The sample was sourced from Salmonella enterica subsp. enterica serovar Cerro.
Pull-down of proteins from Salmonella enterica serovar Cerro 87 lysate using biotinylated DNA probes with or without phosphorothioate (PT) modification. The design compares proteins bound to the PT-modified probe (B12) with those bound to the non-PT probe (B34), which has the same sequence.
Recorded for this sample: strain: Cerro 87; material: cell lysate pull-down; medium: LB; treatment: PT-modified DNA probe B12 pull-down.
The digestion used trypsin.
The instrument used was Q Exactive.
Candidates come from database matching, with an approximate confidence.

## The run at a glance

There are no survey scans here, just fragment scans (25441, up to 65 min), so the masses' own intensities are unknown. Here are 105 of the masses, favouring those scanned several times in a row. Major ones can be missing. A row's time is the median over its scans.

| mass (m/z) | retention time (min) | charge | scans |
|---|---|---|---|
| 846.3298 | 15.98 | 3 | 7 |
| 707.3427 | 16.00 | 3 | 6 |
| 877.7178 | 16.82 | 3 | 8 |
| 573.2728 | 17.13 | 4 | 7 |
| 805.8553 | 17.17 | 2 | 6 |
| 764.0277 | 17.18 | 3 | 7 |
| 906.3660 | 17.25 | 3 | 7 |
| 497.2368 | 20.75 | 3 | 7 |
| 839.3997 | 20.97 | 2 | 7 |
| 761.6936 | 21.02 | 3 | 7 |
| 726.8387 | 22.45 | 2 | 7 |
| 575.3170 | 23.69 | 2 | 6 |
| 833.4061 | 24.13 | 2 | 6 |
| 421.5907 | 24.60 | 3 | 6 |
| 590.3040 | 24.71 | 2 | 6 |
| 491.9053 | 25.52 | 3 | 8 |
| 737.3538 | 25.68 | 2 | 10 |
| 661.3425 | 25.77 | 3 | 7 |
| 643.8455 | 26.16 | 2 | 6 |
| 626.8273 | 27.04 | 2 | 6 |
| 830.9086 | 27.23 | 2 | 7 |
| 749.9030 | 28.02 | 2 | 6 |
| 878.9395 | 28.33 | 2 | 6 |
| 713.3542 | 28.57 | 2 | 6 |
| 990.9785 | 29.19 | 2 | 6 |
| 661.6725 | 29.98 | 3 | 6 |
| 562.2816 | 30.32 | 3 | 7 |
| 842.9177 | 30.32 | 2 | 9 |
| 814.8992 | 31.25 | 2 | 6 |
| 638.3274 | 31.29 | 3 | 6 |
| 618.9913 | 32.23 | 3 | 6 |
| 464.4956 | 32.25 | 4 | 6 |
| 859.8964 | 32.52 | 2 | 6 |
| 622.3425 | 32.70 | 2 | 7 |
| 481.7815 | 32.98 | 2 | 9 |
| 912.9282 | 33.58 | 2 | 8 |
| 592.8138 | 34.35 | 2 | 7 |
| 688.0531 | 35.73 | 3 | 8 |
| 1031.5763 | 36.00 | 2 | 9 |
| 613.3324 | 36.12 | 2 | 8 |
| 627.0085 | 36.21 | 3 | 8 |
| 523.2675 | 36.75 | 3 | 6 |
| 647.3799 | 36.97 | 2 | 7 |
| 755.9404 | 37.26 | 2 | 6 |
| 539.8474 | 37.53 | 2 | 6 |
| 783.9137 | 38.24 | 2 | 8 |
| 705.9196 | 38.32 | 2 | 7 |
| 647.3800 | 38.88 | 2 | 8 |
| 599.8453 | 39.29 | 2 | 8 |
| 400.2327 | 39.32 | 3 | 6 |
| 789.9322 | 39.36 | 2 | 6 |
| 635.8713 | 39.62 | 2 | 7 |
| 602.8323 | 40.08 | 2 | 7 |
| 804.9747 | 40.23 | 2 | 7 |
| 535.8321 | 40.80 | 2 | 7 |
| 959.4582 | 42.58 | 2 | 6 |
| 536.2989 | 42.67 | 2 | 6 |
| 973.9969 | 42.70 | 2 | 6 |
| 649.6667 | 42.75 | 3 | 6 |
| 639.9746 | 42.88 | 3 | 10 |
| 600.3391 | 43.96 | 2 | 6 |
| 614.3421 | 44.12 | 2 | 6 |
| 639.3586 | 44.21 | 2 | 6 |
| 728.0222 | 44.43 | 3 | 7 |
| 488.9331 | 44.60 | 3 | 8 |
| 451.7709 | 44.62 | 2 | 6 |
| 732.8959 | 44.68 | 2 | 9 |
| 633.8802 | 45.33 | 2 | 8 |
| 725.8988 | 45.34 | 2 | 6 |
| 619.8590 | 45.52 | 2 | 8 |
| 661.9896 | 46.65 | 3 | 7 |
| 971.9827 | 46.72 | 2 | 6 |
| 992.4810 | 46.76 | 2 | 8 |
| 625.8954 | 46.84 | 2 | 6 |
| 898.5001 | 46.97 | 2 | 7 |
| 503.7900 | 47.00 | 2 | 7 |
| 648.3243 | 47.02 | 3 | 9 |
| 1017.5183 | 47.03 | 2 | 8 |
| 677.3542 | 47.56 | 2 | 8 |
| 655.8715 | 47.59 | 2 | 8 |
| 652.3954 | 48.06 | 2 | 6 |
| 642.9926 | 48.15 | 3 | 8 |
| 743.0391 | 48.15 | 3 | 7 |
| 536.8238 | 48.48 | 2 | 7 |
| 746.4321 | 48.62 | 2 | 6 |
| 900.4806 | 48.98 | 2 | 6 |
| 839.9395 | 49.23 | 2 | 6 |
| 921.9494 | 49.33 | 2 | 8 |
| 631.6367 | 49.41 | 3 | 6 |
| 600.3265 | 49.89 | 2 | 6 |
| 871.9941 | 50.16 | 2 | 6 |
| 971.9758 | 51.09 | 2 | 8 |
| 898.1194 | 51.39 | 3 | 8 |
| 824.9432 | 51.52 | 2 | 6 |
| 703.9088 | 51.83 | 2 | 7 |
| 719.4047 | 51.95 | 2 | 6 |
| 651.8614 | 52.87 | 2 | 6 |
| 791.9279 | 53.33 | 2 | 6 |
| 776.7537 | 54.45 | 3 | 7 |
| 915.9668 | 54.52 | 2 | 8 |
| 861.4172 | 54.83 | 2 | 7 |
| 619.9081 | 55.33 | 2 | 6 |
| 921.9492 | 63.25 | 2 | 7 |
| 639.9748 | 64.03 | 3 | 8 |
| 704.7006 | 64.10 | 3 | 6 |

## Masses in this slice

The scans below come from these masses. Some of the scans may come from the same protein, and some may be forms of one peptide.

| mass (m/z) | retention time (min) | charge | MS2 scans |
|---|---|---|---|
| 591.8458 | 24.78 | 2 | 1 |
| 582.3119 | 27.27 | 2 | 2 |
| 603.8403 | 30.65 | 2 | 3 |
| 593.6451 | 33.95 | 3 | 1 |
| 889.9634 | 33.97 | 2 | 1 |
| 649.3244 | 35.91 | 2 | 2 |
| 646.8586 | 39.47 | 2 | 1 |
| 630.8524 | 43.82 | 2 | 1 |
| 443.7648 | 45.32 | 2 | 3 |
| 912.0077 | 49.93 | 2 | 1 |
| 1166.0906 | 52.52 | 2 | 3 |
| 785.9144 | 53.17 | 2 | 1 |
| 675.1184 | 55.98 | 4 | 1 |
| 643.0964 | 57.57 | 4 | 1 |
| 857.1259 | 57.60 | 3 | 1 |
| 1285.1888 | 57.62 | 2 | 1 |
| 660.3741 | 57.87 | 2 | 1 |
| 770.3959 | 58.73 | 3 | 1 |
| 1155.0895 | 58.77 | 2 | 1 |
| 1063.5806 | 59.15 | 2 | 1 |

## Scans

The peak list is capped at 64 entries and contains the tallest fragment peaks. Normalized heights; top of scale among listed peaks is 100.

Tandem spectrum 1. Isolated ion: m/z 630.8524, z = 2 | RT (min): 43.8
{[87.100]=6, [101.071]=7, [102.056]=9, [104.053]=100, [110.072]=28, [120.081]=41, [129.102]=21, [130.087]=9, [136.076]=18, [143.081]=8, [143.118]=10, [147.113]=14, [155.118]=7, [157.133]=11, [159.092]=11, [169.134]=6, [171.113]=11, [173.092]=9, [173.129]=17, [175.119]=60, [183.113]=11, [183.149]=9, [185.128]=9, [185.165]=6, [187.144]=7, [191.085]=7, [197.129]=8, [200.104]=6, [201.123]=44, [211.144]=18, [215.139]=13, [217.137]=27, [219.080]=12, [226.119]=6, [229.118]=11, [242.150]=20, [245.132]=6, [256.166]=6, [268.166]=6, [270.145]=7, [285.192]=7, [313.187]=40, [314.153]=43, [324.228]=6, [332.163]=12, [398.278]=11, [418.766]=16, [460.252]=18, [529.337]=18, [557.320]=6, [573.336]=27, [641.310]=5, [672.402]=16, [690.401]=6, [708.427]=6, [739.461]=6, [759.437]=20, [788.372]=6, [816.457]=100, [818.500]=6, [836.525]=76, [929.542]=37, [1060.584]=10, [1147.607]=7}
Matches:
1) LSMLGSVLAVDR (confidence 99%)
Protein: ATP-dependent dethiobiotin synthetase BioD 2 (bioD2, Q8ZPK6)
Fragment annotation: {"immonium M": 104.05, "internal LG-28": 143.12, "internal LA-28": 157.13, "internal LG": 171.11, "a2": 173.13, "y1": 175.12, "b2-18": 183.11, "internal LA": 185.13, "internal SM-28": 191.09, "b2": 201.12, "internal ML-28": 217.14, "internal SM": 219.08, "internal ML": 245.13, "b3-18": 314.15, "b3": 332.16, "y4": 460.25, "y5": 573.34, "y6": 672.40, "y7": 759.44, "y8": 816.46, "y9": 929.54, "y10": 1060.58, "y11": 1147.61}

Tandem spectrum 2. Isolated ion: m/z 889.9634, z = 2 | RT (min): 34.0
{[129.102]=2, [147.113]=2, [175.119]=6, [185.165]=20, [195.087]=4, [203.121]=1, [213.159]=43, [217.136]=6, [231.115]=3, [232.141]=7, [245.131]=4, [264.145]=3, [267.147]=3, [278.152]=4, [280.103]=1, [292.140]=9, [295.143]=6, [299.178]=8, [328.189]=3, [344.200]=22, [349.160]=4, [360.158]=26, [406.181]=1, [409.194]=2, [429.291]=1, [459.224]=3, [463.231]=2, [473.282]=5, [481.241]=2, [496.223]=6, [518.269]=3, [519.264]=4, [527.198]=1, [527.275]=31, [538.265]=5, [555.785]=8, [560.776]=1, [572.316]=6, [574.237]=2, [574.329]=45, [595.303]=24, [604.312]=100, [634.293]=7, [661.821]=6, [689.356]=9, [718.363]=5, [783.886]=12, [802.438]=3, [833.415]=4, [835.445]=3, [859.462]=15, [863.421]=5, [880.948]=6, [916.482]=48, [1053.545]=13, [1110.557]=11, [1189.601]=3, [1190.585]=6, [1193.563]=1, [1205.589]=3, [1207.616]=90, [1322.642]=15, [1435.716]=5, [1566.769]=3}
Matches:
1) LVMLDPGHGGIDTGAIGR (confidence 99%)
Protein: N-acetylmuramoyl-L-alanine amidase AmiA (amiA, P33772)
Fragment annotation: {"y1": 175.12, "a2": 185.17, "internal GH": 195.09, "internal VM-28": 203.12, "b2": 213.16, "internal ML-28": 217.14, "internal VM": 231.12, "y2": 232.14, "internal ML": 245.13, "internal PGH": 292.14, "b3": 344.20, "internal PGHG": 349.16, "internal MLD": 360.16, "internal PGHGG": 406.18, "internal VMLD": 459.22, "y5": 473.28, "y11-18^2": 518.27, "internal PGHGGI": 519.26, "y11^2": 527.28, "y12^2": 555.79, "b5": 572.32, "y6": 574.33, "y13-18^2": 595.30, "y13^2": 604.31, "y14^2": 661.82, "y7": 689.36, "y15^2": 718.36, "y16^2": 783.89, "y8": 802.44, "y17^2": 833.42, "y9": 859.46, "y10": 916.48, "y11": 1053.55, "y12": 1110.56, "y13-18": 1189.60, "y13-17": 1190.59, "b12": 1205.59, "y13": 1207.62, "y14": 1322.64, "y15": 1435.72, "y16": 1566.77}

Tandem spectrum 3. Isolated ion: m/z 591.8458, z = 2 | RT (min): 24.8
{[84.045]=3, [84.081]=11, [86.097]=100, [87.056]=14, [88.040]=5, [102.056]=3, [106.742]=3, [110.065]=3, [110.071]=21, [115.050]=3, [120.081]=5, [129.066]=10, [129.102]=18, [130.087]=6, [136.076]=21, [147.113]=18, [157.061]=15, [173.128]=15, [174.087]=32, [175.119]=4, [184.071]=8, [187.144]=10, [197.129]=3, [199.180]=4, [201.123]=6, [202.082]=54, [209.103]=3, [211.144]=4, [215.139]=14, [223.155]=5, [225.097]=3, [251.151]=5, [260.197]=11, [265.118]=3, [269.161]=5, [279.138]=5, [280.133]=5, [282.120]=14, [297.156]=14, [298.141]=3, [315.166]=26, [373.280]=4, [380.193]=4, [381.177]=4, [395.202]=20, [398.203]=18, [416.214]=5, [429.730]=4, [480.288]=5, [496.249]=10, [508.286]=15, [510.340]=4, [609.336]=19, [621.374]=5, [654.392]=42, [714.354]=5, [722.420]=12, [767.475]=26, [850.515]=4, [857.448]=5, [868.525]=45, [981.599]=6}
Matches:
1) NSLTLGSHILK (confidence 99%)
Protein: N-acetylmuramoyl-L-alanine amidase AmiA (amiA, P33772)
Fragment annotation: {"immonium K-17": 84.08, "immonium L/I": 86.10, "a1": 87.06, "immonium H": 110.07, "y1-18": 129.10, "y1-17": 130.09, "y1": 147.11, "internal SL-28": 173.13, "a2": 174.09, "b2-18": 184.07, "internal LT-28": 187.14, "internal LT-18": 197.13, "internal SL": 201.12, "b2": 202.08, "internal LT": 215.14, "internal HI-28": 223.16, "internal SH": 225.10, "internal HI": 251.15, "y2": 260.20, "internal GSH": 282.12, "b3-18": 297.16, "b3-17": 298.14, "b3": 315.17, "y3": 373.28, "internal LGSH": 395.20, "b4-18": 398.20, "b4": 416.21, "y4": 510.34, "y6": 654.39, "y7": 767.48, "y8-18": 850.52, "y8": 868.53, "y9": 981.60}

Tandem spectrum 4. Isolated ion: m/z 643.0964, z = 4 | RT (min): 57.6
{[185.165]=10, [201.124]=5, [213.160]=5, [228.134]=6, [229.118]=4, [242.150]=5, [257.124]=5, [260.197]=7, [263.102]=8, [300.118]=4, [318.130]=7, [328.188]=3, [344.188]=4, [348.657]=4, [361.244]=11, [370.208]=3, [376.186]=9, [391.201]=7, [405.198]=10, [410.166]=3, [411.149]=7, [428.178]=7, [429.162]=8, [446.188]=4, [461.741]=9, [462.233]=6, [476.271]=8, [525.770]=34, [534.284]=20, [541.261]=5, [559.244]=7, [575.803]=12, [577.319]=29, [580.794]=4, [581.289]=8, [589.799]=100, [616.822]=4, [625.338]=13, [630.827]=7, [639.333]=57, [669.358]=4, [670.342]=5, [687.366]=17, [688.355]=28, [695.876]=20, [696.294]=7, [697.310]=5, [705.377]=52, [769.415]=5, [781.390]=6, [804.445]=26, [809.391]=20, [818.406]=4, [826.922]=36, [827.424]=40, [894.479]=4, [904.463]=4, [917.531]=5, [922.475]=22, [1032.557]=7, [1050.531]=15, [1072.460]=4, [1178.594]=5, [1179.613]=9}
Matches:
1) ATDRDHLLQQVLFDLVQTDTIK (confidence 99%)
Protein: N-acetylmuramoyl-L-alanine amidase AmiA (amiA, P33772)
Fragment annotation: {"internal VL-28": 185.17, "internal DL-28": 201.12, "internal VL": 213.16, "internal QV": 228.13, "internal DL": 229.12, "internal LQ": 242.15, "internal QQ": 257.12, "y2": 260.20, "internal FD": 263.10, "internal TDT-18": 300.12, "internal TDT": 318.13, "internal DLV": 328.19, "y6-18^2": 344.19, "b6^2": 348.66, "y3": 361.24, "internal LQQ": 370.21, "internal LFD": 376.19, "b7^2": 405.20, "internal QTDT": 446.19, "b8^2": 461.74, "y4": 476.27, "b9^2": 525.77, "b5": 559.24, "y5": 577.32, "b10-18^2": 580.79, "b10-17^2": 581.29, "b10^2": 589.80, "y21^4": 625.34, "b11^2": 639.33, "y6-18": 687.37, "y6-17": 688.36, "b12^2": 695.88, "y6": 705.38, "b13^2": 769.42, "a7": 781.39, "y7": 804.45, "b7": 809.39, "b14-17^2": 818.41, "b14^2": 826.92, "b14^2 13C": 827.42, "a8": 894.48, "b8-18": 904.46, "y8": 917.53, "b8": 922.48, "y9": 1032.56, "b9": 1050.53, "b10": 1178.59}

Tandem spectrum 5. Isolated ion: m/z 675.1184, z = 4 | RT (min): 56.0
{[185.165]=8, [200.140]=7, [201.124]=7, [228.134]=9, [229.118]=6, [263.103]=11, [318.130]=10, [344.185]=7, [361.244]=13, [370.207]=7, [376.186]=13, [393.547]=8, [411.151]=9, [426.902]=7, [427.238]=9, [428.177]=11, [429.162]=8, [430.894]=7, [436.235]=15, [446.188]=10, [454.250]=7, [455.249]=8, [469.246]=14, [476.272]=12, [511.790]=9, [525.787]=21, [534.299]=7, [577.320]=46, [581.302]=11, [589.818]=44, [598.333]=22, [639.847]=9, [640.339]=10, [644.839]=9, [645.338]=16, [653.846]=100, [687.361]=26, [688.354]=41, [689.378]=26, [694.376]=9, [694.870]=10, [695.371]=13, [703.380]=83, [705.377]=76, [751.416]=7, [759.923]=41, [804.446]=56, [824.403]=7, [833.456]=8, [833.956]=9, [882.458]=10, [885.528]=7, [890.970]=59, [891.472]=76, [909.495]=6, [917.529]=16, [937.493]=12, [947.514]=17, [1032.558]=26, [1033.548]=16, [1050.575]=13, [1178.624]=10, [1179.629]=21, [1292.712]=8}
Relative to scan 4, this peptide measures about 128.09 Da heavier. Recurring here: that scan's y3, y4, y5, y6, y7, y8 and y9. Shifted by that mass, divided by the ion's charge: that scan's b7 to 937.49 (b8 here), b7^2 to 469.25 (b8^2 here), b8 to 1050.58 (b9 here), b8^2 to 525.79 (b9^2 here), b9 to 1178.62 (b10 here).
Matches:
1) KATDRDHLLQQVLFDLVQTDTIK (confidence 99%)
Protein: N-acetylmuramoyl-L-alanine amidase AmiA (amiA, P33772)
Fragment annotation: {"b2": 200.14, "internal DL-28": 201.12, "internal QV": 228.13, "internal DL": 229.12, "internal FD": 263.10, "internal TDT": 318.13, "y6-18^2": 344.19, "y3": 361.24, "internal LQQ": 370.21, "internal LFD": 376.19, "b10^3": 393.55, "b11^3": 436.24, "internal QTDT": 446.19, "b8^2": 469.25, "y4": 476.27, "b9^2": 525.79, "y5": 577.32, "b10-17^2": 581.30, "b10^2": 589.82, "b11-18^2": 644.84, "b11-17^2": 645.34, "b11^2": 653.85, "y6-18": 687.36, "y6-17": 688.35, "b12-18^2": 694.38, "b12-17^2": 694.87, "b12-17^2 13C": 695.37, "b12^2": 703.38, "y6": 705.38, "b13-17^2": 751.42, "b13^2": 759.92, "y7": 804.45, "b7": 824.40, "b14^2": 833.46, "b14^2 13C": 833.96, "b15-17^2": 882.46, "b15^2": 890.97, "b15^2 13C": 891.47, "a8": 909.50, "y8": 917.53, "b8": 937.49, "b16^2": 947.51, "y9": 1032.56, "b9-17": 1033.55, "b9": 1050.58, "b10": 1178.62, "y10": 1179.63, "y11": 1292.71}

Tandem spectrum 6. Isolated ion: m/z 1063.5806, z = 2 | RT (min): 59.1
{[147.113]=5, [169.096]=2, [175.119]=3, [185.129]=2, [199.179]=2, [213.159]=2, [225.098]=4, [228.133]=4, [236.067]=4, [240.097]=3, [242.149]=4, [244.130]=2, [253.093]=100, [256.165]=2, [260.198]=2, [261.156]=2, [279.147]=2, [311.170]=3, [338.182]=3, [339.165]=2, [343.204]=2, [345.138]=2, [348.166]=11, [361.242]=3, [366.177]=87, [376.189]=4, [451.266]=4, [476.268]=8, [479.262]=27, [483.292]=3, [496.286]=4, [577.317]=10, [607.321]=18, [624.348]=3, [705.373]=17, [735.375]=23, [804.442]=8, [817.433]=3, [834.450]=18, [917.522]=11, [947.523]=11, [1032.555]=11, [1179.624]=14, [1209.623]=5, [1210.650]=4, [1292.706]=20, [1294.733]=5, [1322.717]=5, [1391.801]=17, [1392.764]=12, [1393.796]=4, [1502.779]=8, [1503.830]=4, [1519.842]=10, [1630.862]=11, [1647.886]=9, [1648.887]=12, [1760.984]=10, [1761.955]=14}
Relative to scan 4, this peptide measures about 443.21 Da lighter. Recurring here: that scan's y2, y3, y4, y5, y6, y7, y8 and y9. Moved by the same mass: that scan's b7 to 366.18 (b3 here), b8 to 479.26 (b4 here), b9 to 607.32 (b5 here), b10 to 735.38 (b6 here).
Matches:
1) DHLLQQVLFDLVQTDTIK (confidence 99%)
Protein: N-acetylmuramoyl-L-alanine amidase AmiA (amiA, P33772)
Fragment annotation: {"y1": 147.11, "internal VL": 213.16, "a2": 225.10, "internal QV": 228.13, "internal LQ": 242.15, "b2": 253.09, "y2": 260.20, "a3": 338.18, "internal QTD": 345.14, "b3-18": 348.17, "y3": 361.24, "b3": 366.18, "internal LFD": 376.19, "a4": 451.27, "y4": 476.27, "b4": 479.26, "internal LLQQ": 483.29, "y5": 577.32, "b5": 607.32, "y6": 705.37, "b6": 735.38, "y7": 804.44, "b7-17": 817.43, "b7": 834.45, "y8": 917.52, "b8": 947.52, "y9": 1032.56, "y10": 1179.62, "b10": 1209.62, "y11": 1292.71, "b11": 1322.72, "y12": 1391.80, "y13": 1519.84, "y14-17": 1630.86, "y14": 1647.89, "y14 13C": 1648.89, "y15": 1760.98}

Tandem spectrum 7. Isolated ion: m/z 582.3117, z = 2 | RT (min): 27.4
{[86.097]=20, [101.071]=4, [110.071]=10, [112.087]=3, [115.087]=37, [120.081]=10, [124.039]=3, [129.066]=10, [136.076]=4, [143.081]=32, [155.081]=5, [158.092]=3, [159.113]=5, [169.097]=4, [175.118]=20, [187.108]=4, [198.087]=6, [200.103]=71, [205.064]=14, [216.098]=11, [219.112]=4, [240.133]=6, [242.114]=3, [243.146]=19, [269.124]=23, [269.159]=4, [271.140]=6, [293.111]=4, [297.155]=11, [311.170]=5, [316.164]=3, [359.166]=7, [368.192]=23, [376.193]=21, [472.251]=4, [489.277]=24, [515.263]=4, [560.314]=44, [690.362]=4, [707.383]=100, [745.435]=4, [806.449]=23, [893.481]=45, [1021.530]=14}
Matches:
1) AAGASVFALSNR (confidence 99%)
Protein: N-acetylmuramoyl-L-alanine amidase AmiA (amiA, P33772)
Fragment annotation: {"immonium L/I": 86.10, "internal AG-28": 101.07, "immonium R-17": 112.09, "a2": 115.09, "immonium F": 120.08, "internal AG": 129.07, "b2": 143.08, "y1-17": 158.09, "internal SV-28": 159.11, "internal SV-18": 169.10, "y1": 175.12, "internal SV": 187.11, "internal GAS-18": 198.09, "b3": 200.10, "internal GAS": 216.10, "internal FA": 219.11, "a4": 243.15, "b4": 271.14, "y3-17": 359.17, "y3": 376.19, "y4-17": 472.25, "y4": 489.28, "y5": 560.31, "y6-17": 690.36, "y6": 707.38, "y7": 806.45, "y8": 893.48}

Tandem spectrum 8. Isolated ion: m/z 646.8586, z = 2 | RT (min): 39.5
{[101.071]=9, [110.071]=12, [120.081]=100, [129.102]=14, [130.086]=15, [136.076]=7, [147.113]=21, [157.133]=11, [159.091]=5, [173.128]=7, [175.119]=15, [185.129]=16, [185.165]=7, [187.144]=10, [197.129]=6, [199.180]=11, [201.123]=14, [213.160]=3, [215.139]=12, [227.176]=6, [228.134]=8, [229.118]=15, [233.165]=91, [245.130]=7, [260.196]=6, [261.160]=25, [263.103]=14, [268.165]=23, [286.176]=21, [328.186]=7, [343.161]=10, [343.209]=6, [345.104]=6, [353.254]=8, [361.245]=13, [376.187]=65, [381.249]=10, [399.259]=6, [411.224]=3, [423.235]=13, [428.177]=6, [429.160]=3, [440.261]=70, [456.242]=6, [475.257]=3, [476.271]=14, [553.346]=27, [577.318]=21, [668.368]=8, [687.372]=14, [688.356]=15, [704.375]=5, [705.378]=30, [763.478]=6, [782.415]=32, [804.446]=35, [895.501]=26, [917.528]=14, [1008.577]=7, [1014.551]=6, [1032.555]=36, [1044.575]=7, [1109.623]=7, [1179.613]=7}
Against scan 6, the neutral mass is about 833.44 Da lighter. Recurring here: that scan's y2, y3, y4, y5, y6, y7, y8 and y9. Moved by the same mass: scan 6's b10 to 376.19 (b3 here).
Matches:
1) LFDLVQTDTIK (confidence 99%)
Protein: N-acetylmuramoyl-L-alanine amidase AmiA (amiA, P33772)
Fragment annotation: {"immonium Q": 101.07, "immonium F": 120.08, "y1-18": 129.10, "y1-17": 130.09, "y1": 147.11, "internal LV-28": 185.17, "internal TI-28": 187.14, "internal TI-18": 197.13, "internal DL-28": 201.12, "internal LV": 213.16, "internal TI": 215.14, "internal VQ": 228.13, "internal DL": 229.12, "a2": 233.17, "y2": 260.20, "b2": 261.16, "internal FD": 263.10, "internal DLV": 328.19, "y3": 361.25, "b3": 376.19, "internal DLVQ": 456.24, "internal FDLV": 475.26, "y4": 476.27, "y5": 577.32, "y6-18": 687.37, "y6-17": 688.36, "y6": 705.38, "y7": 804.45, "y8": 917.53, "y9-18": 1014.55, "y9": 1032.56}

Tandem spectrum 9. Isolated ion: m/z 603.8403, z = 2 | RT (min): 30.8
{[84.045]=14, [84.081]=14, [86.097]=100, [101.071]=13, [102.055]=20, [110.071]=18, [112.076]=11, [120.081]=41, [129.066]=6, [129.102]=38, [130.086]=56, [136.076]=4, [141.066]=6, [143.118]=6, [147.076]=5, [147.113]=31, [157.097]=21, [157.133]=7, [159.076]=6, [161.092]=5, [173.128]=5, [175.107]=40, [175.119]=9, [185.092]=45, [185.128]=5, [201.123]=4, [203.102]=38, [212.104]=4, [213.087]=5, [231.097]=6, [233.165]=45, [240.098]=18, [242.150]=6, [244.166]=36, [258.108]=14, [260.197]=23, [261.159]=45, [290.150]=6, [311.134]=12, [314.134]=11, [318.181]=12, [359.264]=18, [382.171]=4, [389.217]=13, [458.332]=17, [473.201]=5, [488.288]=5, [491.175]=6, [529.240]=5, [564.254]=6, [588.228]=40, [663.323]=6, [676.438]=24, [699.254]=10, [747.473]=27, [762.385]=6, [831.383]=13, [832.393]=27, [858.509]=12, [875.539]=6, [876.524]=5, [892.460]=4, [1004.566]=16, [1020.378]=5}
Matches:
1) TTEQAAFVVLK (confidence 99%)
Protein: N-acetylmuramoyl-L-alanine amidase AmiA (amiA, P33772)
Fragment annotation: {"immonium E-18": 84.05, "immonium K-17": 84.08, "immonium L/I": 86.10, "immonium Q": 101.07, "immonium E": 102.06, "immonium F": 120.08, "y1-18": 129.10, "y1-17": 130.09, "y1": 147.11, "a2": 175.11, "b2-18": 185.09, "b2": 203.10, "internal TE-18": 213.09, "internal TE": 231.10, "internal EQ-18": 240.10, "internal EQ": 258.11, "y2": 260.20, "internal AAF": 290.15, "b3-18": 314.13, "internal AFV": 318.18, "y3": 359.26, "internal AAFV": 389.22, "y4": 458.33, "y6": 676.44, "y7": 747.47, "b8-17": 831.38, "y8-17": 858.51, "y8": 875.54, "y9": 1004.57}

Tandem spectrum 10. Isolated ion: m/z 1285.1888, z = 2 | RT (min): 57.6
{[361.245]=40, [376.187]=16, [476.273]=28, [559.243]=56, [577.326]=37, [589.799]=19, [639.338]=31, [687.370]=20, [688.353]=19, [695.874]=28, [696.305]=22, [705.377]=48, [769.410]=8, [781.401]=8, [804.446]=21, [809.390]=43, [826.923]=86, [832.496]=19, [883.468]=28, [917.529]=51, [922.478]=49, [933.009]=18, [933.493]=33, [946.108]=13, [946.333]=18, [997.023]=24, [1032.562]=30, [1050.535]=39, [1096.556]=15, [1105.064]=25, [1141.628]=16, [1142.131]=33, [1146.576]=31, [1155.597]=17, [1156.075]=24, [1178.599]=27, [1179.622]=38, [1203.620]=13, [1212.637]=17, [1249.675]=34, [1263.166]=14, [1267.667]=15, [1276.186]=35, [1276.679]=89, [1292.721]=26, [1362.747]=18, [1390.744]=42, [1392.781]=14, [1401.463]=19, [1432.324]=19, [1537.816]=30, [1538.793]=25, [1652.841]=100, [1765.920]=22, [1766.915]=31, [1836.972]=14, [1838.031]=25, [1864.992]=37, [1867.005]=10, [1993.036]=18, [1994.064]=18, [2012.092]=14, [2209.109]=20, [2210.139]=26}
The same neutral mass as scan 4, in a different charge state and at about the same time. The peaks in common include scan 4's b14^2, y3, y4, y5, y6, y7, y8 and y9.
Matches:
1) ATDRDHLLQQVLFDLVQTDTIK (confidence 99%)
Protein: N-acetylmuramoyl-L-alanine amidase AmiA (amiA, P33772)
Fragment annotation: {"y3": 361.25, "internal LFD": 376.19, "y4": 476.27, "b5": 559.24, "y5": 577.33, "b11^2": 639.34, "y6-18": 687.37, "y6-17": 688.35, "b12^2": 695.87, "b6": 696.31, "y6": 705.38, "b13^2": 769.41, "y7": 804.45, "b7": 809.39, "b14^2": 826.92, "b15^2": 883.47, "y8": 917.53, "b8": 922.48, "b16^2": 933.01, "b17^2": 997.02, "y9": 1032.56, "b9": 1050.54, "b19-17^2": 1096.56, "b19^2": 1105.06, "y19^2": 1141.63, "y19^2 13C": 1142.13, "b20-18^2": 1146.58, "b20^2": 1155.60, "b10": 1178.60, "y10": 1179.62, "b21-17^2": 1203.62, "y21^2": 1249.68, "parent-18^2": 1276.19, "parent-17^2": 1276.68, "y11": 1292.72, "a12": 1362.75, "b12": 1390.74, "b13": 1537.82, "b14": 1652.84, "b15": 1765.92, "b15 13C": 1766.92, "b16": 1864.99, "b17": 1993.04, "b19": 2209.11}

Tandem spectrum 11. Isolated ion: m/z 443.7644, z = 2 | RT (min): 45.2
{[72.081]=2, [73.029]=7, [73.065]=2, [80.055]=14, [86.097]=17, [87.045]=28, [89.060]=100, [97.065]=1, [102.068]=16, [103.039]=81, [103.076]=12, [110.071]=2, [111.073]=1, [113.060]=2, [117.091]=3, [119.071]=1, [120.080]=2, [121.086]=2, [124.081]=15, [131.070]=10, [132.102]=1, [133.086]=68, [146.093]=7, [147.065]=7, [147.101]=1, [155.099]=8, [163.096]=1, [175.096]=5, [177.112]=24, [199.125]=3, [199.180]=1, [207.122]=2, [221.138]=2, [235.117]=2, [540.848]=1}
Matches: unknown

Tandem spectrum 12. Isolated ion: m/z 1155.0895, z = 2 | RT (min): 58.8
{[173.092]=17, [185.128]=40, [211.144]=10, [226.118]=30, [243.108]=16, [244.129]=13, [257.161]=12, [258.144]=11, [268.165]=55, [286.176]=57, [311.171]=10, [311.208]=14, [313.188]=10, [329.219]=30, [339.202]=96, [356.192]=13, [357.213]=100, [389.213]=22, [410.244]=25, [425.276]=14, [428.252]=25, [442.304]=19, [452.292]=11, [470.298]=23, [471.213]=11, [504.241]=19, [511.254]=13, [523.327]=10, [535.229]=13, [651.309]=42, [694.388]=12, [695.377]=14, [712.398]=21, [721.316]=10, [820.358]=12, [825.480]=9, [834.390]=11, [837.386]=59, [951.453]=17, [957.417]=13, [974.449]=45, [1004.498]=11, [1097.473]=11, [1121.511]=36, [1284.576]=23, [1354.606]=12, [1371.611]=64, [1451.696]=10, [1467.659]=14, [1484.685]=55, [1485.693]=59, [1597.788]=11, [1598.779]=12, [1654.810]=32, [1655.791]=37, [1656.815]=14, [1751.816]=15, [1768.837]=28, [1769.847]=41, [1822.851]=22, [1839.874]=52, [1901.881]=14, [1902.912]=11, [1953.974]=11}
Matches:
1) IATAIANGIISYFHWFDNQK (confidence 99%)
Protein: N-acetylmuramoyl-L-alanine amidase AmiA (amiA, P33772)
Fragment annotation: {"internal AT": 173.09, "b2": 185.13, "internal ATA-18": 226.12, "internal NQ": 243.11, "internal ATA": 244.13, "y2-18": 257.16, "y2-17": 258.14, "b3-18": 268.17, "b3": 286.18, "a4": 329.22, "b4-18": 339.20, "internal IANG": 356.19, "b4": 357.21, "y3": 389.21, "a5": 442.30, "b5": 470.30, "internal FHW": 471.21, "y4": 504.24, "internal ISYF": 511.25, "b6-18": 523.33, "internal SYFH": 535.23, "y5": 651.31, "b8-18": 694.39, "b8-17": 695.38, "b8": 712.40, "y6-17": 820.36, "b9": 825.48, "y6": 837.39, "y7-17": 957.42, "y7": 974.45, "y8": 1121.51, "y9": 1284.58, "y10": 1371.61, "y11-17": 1467.66, "y11": 1484.69, "y11 13C": 1485.69, "y12": 1597.79, "y12 13C": 1598.78, "y13": 1654.81, "y14-17": 1751.82, "y14": 1768.84, "y14 13C": 1769.85, "y15-17": 1822.85, "y15": 1839.87}

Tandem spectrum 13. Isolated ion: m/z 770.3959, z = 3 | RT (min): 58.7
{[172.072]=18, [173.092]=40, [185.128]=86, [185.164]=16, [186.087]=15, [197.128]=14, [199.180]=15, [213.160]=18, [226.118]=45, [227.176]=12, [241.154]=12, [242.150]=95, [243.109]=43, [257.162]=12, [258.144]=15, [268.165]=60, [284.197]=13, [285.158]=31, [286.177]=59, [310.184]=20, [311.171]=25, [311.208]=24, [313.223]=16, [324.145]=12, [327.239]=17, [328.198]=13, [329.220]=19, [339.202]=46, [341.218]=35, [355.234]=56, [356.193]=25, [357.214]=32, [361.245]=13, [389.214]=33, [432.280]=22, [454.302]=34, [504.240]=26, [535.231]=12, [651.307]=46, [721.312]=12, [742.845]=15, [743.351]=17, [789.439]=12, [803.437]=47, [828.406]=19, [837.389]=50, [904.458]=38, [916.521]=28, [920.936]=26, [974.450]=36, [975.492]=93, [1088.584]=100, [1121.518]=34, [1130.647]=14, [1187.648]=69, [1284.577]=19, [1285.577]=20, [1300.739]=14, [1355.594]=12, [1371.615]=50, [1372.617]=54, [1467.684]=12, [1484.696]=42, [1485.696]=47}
Same neutral mass as scan 12, at another charge and at about the same time. Shared peaks include scan 12's y4, y5, y6, y7, y8, y9, y10 and y11.
Matches:
1) IATAIANGIISYFHWFDNQK (confidence 99%)
Protein: N-acetylmuramoyl-L-alanine amidase AmiA (amiA, P33772)
Fragment annotation: {"b2": 185.13, "internal ANG": 243.11, "y2-18": 257.16, "y2-17": 258.14, "b3-18": 268.17, "internal GII": 284.20, "b3": 286.18, "a4": 329.22, "b4-18": 339.20, "internal IANG": 356.19, "b4": 357.21, "y3": 389.21, "y4": 504.24, "internal SYFH": 535.23, "y5": 651.31, "y11^2": 742.85, "y11^2 13C": 743.35, "y6": 837.39, "y7": 974.45, "y8": 1121.52, "y9": 1284.58, "y9 13C": 1285.58, "y10": 1371.62, "y10 13C": 1372.62, "y11-17": 1467.68, "y11": 1484.70, "y11 13C": 1485.70}

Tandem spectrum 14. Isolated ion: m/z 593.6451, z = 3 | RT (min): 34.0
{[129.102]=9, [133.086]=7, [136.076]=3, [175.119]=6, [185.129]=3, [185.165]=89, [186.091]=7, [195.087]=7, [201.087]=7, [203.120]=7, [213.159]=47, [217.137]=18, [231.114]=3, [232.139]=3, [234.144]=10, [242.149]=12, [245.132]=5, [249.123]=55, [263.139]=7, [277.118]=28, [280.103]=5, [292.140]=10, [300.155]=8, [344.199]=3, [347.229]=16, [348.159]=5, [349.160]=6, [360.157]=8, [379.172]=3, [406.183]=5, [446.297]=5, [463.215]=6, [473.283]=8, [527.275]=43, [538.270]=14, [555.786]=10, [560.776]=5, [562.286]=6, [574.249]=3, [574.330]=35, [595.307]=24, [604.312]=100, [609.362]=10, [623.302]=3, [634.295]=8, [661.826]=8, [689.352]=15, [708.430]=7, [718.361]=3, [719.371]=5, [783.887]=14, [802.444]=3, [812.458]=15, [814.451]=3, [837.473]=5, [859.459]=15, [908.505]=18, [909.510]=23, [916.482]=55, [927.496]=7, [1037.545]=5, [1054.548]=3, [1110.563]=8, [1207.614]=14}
Same neutral mass as scan 2, in a different charge state and at about the same time. Recurring here: scan 2's y11^2, y12, y12^2, y13, y13^2, y14^2, y15^2 and y16^2.
Matches:
1) LVMLDPGHGGIDTGAIGR (confidence 99%)
Protein: N-acetylmuramoyl-L-alanine amidase AmiA (amiA, P33772)
Fragment annotation: {"y1": 175.12, "internal AI": 185.13, "a2": 185.17, "internal GH": 195.09, "internal VM-28": 203.12, "b2": 213.16, "internal ML-28": 217.14, "internal VM": 231.11, "y2": 232.14, "internal GAI": 242.15, "internal ML": 245.13, "internal PGH": 292.14, "b3": 344.20, "internal PGHG": 349.16, "internal MLD": 360.16, "internal PGHGG": 406.18, "y5": 473.28, "y11^2": 527.28, "y12^2": 555.79, "y6": 574.33, "y13-18^2": 595.31, "y13^2": 604.31, "y14^2": 661.83, "y7": 689.35, "y15^2": 718.36, "y16^2": 783.89, "y8": 802.44, "y9": 859.46, "y10": 916.48, "y12": 1110.56, "y13": 1207.61}
Looks chimeric with: FEAEVYVLSK [z=2] - y2 234.14, b2 277.12, y3 347.23, y4 446.30, y5 609.36, y6 708.43, y7 837.47, y8 908.51, y9 1037.55

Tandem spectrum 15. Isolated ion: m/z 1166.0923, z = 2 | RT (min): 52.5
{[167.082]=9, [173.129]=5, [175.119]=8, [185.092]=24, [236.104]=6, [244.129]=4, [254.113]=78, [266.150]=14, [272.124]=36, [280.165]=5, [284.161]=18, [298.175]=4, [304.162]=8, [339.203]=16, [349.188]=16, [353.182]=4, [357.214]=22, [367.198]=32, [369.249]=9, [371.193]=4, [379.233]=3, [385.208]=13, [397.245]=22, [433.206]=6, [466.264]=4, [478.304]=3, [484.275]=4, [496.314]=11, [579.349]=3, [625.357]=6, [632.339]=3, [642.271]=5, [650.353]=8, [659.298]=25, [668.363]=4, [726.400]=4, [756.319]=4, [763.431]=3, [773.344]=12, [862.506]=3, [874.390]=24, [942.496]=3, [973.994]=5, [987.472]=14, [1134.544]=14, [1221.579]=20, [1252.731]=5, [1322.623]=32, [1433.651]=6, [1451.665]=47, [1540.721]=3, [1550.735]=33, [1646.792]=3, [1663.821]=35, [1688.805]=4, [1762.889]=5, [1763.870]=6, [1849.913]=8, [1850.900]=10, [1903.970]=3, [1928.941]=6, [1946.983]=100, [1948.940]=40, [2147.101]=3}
Matches:
1) SPSIPSVLVETSFITNPEEER (confidence 99%)
Protein: N-acetylmuramoyl-L-alanine amidase AmiA (amiA, P33772)
Fragment annotation: {"b2-18": 167.08, "y1": 175.12, "b2": 185.09, "a3": 244.13, "b3-18": 254.11, "internal PSV-18": 266.15, "b3": 272.12, "internal PSI-18": 280.17, "internal PSV": 284.16, "internal PSI": 298.18, "y2": 304.16, "a4": 357.21, "b4-18": 367.20, "b4": 385.21, "internal IPSV": 397.25, "y3": 433.21, "internal PSVLV": 496.31, "internal PSVLVE": 625.36, "y5-17": 642.27, "b7-18": 650.35, "y5": 659.30, "b7": 668.36, "y6-17": 756.32, "b8-18": 763.43, "y6": 773.34, "b9-18": 862.51, "y7": 874.39, "y17^2": 973.99, "y8": 987.47, "y9": 1134.54, "y10": 1221.58, "y11": 1322.62, "y12-18": 1433.65, "y12": 1451.67, "y13": 1550.74, "y14-17": 1646.79, "y14": 1663.82, "y15": 1762.89, "y16": 1849.91, "y17": 1946.98, "y19": 2147.10}

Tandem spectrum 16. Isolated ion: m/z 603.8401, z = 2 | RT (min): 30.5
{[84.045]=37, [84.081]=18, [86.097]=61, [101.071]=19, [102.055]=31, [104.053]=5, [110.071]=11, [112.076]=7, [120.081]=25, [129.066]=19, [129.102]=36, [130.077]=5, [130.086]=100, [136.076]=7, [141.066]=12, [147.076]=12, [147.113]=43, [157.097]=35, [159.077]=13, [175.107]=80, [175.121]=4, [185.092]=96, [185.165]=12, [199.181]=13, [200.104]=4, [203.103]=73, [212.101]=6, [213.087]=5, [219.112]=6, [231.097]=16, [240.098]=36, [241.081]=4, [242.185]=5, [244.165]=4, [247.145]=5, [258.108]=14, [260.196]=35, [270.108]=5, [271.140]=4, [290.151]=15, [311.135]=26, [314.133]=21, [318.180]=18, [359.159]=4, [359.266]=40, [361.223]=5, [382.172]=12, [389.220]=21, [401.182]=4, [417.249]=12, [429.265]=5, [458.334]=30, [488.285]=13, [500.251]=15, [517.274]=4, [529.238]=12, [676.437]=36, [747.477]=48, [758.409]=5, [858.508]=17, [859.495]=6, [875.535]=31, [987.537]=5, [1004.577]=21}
Same precursor as scan 9 and at about the same time. Shared peaks include that scan's y1, y2, y3, y4, y6, y7, y8 and y9.
Matches:
1) TTEQAAFVVLK (confidence 99%)
Protein: N-acetylmuramoyl-L-alanine amidase AmiA (amiA, P33772)
Fragment annotation: {"immonium E-18": 84.05, "immonium K-17": 84.08, "immonium L/I": 86.10, "immonium Q": 101.07, "immonium E": 102.06, "immonium F": 120.08, "y1-18": 129.10, "y1-17": 130.09, "y1": 147.11, "a2": 175.11, "b2-18": 185.09, "internal QA": 200.10, "b2": 203.10, "internal TE-18": 213.09, "internal AF": 219.11, "internal TE": 231.10, "internal EQ-18": 240.10, "y2-18": 242.19, "internal FV": 247.15, "internal EQ": 258.11, "y2": 260.20, "internal QAA": 271.14, "internal AAF": 290.15, "b3-18": 314.13, "internal AFV": 318.18, "internal TEQ": 359.16, "y3": 359.27, "internal AAFV": 389.22, "internal AFVV": 417.25, "y4": 458.33, "y6": 676.44, "y7": 747.48, "y8-17": 858.51, "y8": 875.54, "y9": 1004.58}

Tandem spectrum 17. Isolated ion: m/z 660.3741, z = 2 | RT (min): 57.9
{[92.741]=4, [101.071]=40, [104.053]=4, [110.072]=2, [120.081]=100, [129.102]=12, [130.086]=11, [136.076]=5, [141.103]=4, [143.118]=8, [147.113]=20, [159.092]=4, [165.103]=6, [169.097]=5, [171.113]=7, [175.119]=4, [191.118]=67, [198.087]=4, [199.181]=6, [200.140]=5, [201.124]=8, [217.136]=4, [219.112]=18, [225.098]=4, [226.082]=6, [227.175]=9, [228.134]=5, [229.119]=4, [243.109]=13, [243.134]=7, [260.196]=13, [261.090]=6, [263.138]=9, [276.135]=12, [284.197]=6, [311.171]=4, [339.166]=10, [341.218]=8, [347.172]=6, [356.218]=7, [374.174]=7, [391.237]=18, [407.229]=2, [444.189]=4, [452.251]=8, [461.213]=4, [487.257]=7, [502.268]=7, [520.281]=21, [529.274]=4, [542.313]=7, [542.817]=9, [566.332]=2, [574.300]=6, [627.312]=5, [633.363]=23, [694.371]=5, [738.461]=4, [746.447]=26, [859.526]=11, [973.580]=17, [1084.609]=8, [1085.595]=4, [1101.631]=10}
Matches:
1) AFQNLLIEMLK (confidence 99%)
Protein: Trifunctional NAD biosynthesis/regulator protein NadR (nadR, A0A2T9QDY8)
Fragment annotation: {"immonium Q": 101.07, "immonium M": 104.05, "immonium F": 120.08, "y1-18": 129.10, "y1-17": 130.09, "y1": 147.11, "a2": 191.12, "internal LL-28": 199.18, "internal NL-28": 200.14, "b2": 219.11, "internal LL": 227.18, "internal NL": 228.13, "internal QN": 243.11, "internal IE": 243.13, "y2": 260.20, "internal EM": 261.09, "internal FQ": 276.14, "internal NLL": 341.22, "b3": 347.17, "internal LIE": 356.22, "internal IEM": 374.17, "y3": 391.24, "b4-17": 444.19, "b4": 461.21, "internal LIEM": 487.26, "y4-18": 502.27, "y4": 520.28, "y9-18^2": 542.31, "y9-18^2 13C": 542.82, "b5": 574.30, "y5": 633.36, "y6": 746.45, "y7": 859.53, "y8": 973.58, "y9-17": 1084.61, "y9": 1101.63}

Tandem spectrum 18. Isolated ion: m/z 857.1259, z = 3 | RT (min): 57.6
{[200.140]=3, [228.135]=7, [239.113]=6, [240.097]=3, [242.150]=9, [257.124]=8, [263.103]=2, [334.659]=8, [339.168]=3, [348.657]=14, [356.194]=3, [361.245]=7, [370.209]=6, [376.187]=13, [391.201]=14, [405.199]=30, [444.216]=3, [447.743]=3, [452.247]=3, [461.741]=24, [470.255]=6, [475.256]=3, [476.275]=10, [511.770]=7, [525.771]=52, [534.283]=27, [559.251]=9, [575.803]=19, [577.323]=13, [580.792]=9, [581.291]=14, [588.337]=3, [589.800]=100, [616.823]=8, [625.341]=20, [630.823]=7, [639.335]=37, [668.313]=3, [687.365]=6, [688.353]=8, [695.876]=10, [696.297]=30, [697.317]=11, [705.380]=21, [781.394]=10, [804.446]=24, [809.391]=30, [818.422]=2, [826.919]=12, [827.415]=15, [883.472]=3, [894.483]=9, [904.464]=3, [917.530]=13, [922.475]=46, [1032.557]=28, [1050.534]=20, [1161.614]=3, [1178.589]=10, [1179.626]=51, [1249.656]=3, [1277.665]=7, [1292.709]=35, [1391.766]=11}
Same neutral mass as scan 4, in a different charge state and at about the same time. Shared peaks include that scan's b14^2, y3, y4, y5, y6, y7, y8 and y9.
Matches:
1) ATDRDHLLQQVLFDLVQTDTIK (confidence 99%)
Protein: N-acetylmuramoyl-L-alanine amidase AmiA (amiA, P33772)
Fragment annotation: {"internal QV-28": 200.14, "internal QV": 228.14, "internal LQ": 242.15, "internal QQ": 257.12, "internal FD": 263.10, "b6^2": 348.66, "internal QQV": 356.19, "y3": 361.25, "internal LQQ": 370.21, "internal LFD": 376.19, "b7^2": 405.20, "b4": 444.22, "b8^2": 461.74, "internal VLFD": 475.26, "y4": 476.28, "b9^2": 525.77, "b5": 559.25, "y5": 577.32, "b10-18^2": 580.79, "b10-17^2": 581.29, "b10^2": 589.80, "b11-17^2": 630.82, "b11^2": 639.34, "y6-18": 687.37, "y6-17": 688.35, "b12^2": 695.88, "y6": 705.38, "a7": 781.39, "y7": 804.45, "b7": 809.39, "b14^2": 826.92, "b14^2 13C": 827.42, "b15^2": 883.47, "a8": 894.48, "b8-18": 904.46, "y8": 917.53, "b8": 922.48, "y9": 1032.56, "b9": 1050.53, "y10-18": 1161.61, "b10": 1178.59, "y10": 1179.63, "y21^2": 1249.66, "b11": 1277.67, "y11": 1292.71}

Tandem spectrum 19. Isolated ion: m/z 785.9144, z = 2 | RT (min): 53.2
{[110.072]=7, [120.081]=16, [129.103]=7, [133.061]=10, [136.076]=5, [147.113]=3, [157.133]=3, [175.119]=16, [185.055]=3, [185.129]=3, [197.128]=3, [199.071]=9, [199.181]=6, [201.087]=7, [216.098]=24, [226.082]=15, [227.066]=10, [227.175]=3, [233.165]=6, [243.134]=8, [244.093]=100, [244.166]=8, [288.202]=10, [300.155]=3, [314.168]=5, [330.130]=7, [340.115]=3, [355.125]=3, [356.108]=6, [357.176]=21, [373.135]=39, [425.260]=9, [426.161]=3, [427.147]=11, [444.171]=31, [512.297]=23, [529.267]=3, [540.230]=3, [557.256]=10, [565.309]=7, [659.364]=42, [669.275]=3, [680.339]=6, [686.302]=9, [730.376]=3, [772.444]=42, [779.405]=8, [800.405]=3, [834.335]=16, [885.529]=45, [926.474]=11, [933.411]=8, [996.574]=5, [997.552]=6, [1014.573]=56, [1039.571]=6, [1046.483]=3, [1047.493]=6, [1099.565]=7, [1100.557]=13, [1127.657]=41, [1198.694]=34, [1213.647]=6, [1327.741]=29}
Matches:
1) NEEALELLFSHLR (confidence 99%)
Protein: Chaperedoxin (cnoX, A0A2T9Q8C0)
Fragment annotation: {"immonium H": 110.07, "immonium F": 120.08, "internal AL-28": 157.13, "y1": 175.12, "internal AL": 185.13, "internal LL-28": 199.18, "internal EA": 201.09, "a2": 216.10, "b2-18": 226.08, "b2-17": 227.07, "internal LL": 227.18, "internal LE": 243.13, "b2": 244.09, "y2": 288.20, "internal EAL": 314.17, "internal EEA": 330.13, "b3-18": 355.13, "b3-17": 356.11, "b3": 373.14, "y3": 425.26, "b4-18": 426.16, "b4-17": 427.15, "b4": 444.17, "y4": 512.30, "b5-17": 540.23, "b5": 557.26, "y5": 659.36, "b6-17": 669.28, "b6": 686.30, "y6": 772.44, "y7": 885.53, "y8-18": 996.57, "y8-17": 997.55, "y8": 1014.57, "y9": 1127.66, "y10": 1198.69, "y11": 1327.74}

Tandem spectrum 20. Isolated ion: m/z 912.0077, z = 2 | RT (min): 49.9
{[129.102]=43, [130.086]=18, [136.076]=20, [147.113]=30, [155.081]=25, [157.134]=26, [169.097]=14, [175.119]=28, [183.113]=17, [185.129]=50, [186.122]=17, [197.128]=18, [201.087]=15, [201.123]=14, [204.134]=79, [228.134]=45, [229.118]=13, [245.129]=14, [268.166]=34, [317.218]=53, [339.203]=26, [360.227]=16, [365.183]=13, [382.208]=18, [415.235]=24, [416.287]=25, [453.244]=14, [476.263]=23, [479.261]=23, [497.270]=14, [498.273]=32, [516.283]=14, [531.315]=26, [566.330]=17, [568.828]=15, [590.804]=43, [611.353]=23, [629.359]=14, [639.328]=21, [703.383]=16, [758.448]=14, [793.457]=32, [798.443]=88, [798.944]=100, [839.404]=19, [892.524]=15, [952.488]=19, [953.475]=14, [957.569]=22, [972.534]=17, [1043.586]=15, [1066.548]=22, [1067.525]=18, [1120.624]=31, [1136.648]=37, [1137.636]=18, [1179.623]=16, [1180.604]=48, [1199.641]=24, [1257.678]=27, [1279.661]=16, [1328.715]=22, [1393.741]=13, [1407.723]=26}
Matches:
1) INPGLAHYAEIIDVLGK (confidence 99%)
Protein: ATP-dependent dethiobiotin synthetase BioD 2 (bioD2, Q8ZPK6)
Fragment annotation: {"y1-18": 129.10, "y1-17": 130.09, "immonium Y": 136.08, "y1": 147.11, "y2-18": 186.12, "y2": 204.13, "b2": 228.13, "internal PGL": 268.17, "y3": 317.22, "internal PGLA": 339.20, "b4-17": 365.18, "b4": 382.21, "y4": 416.29, "internal PGLAH": 476.26, "y5": 531.32, "b6": 566.33, "internal PGLAHY": 639.33, "b7": 703.38, "y15^2": 798.44, "y15^2 13C": 798.94, "y9": 957.57, "y10": 1120.62, "b11": 1179.62, "y11": 1257.68, "y12": 1328.72, "b13": 1407.72}

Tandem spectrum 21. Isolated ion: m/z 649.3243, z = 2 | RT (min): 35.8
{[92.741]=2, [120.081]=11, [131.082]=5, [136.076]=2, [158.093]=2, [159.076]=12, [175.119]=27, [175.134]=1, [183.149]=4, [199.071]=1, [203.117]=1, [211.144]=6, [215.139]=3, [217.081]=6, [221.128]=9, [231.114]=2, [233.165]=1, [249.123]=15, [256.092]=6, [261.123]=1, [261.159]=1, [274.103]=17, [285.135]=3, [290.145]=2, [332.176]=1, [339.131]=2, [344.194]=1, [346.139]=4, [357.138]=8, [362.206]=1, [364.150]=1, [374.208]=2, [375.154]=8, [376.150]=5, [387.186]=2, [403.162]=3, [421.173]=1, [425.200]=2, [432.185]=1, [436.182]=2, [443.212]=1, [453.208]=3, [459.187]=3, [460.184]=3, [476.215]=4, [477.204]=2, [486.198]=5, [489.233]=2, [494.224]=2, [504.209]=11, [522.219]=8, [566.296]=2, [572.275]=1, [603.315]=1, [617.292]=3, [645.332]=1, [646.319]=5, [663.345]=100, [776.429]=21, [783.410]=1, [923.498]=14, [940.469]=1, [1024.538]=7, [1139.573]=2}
Matches:
1) TGDTFIPLYDR (confidence 99%)
Protein: N-acetylmuramoyl-L-alanine amidase AmiA (amiA, P33772)
Fragment annotation: {"immonium F": 120.08, "a2": 131.08, "immonium Y": 136.08, "y1-17": 158.09, "b2": 159.08, "y1": 175.12, "internal IP-28": 183.15, "internal DT-18": 199.07, "internal IP": 211.14, "internal DT": 217.08, "internal TF-28": 221.13, "internal TF-18": 231.11, "internal FI-28": 233.17, "internal TF": 249.12, "b3-18": 256.09, "internal FI": 261.16, "b3": 274.10, "y2": 290.15, "y5^2": 332.18, "internal TFI-18": 344.19, "internal DTF-18": 346.14, "b4-18": 357.14, "internal TFI": 362.21, "internal DTF": 364.15, "internal PLY": 374.21, "b4": 375.15, "internal GDTF": 421.17, "y3-17": 436.18, "y3": 453.21, "internal PLYD": 489.23, "a5": 494.22, "b5-18": 504.21, "b5": 522.22, "y4": 566.30, "b6-18": 617.29, "y5-18": 645.33, "y5-17": 646.32, "y5": 663.35, "y6": 776.43, "y7": 923.50, "y8": 1024.54, "y9": 1139.57}

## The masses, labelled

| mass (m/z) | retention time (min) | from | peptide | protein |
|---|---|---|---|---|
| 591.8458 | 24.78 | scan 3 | NSLTLGSHILK | amiA |
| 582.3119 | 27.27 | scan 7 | AAGASVFALSNR | amiA |
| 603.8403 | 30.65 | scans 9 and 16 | TTEQAAFVVLK | amiA |
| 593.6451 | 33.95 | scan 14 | LVMLDPGHGGIDTGAIGR | amiA |
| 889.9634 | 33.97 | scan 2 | LVMLDPGHGGIDTGAIGR | amiA |
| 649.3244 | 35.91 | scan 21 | TGDTFIPLYDR | amiA |
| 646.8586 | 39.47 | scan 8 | LFDLVQTDTIK | amiA |
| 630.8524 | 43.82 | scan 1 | LSMLGSVLAVDR | bioD2 |
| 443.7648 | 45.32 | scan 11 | likely an ethoxylated polymer, one of a series 44.026 Da apart in neutral mass | - |
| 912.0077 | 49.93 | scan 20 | INPGLAHYAEIIDVLGK | bioD2 |
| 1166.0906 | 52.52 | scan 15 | SPSIPSVLVETSFITNPEEER | amiA |
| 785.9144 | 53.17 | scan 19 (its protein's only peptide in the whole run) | NEEALELLFSHLR | cnoX (rests on one peptide) |
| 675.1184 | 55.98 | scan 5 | KATDRDHLLQQVLFDLVQTDTIK | amiA |
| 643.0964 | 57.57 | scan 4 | ATDRDHLLQQVLFDLVQTDTIK | amiA |
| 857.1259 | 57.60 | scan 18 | ATDRDHLLQQVLFDLVQTDTIK | amiA |
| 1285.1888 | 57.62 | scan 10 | ATDRDHLLQQVLFDLVQTDTIK | amiA |
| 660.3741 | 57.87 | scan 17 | AFQNLLIEMLK | nadR |
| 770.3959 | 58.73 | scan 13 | IATAIANGIISYFHWFDNQK | amiA |
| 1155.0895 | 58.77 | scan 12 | IATAIANGIISYFHWFDNQK | amiA |
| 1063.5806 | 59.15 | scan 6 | DHLLQQVLFDLVQTDTIK | amiA |

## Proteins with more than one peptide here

- Scans 1 and 20: 2 peptides of ATP-dependent dethiobiotin synthetase BioD 2 (bioD2, Q8ZPK6). These scans cover residues 174-190 and 217-228 of its 231 residues.
- Scans 2, 3, 4, 5, 6, 7, 8, 9, 10, 12, 13, 14, 15, 16, 18 and 21: 11 peptides of N-acetylmuramoyl-L-alanine amidase AmiA (amiA, P33772). These scans cover residues 58-75, 107-117, 142-153, 177-210, 222-253 and 264-283 of its 289 residues.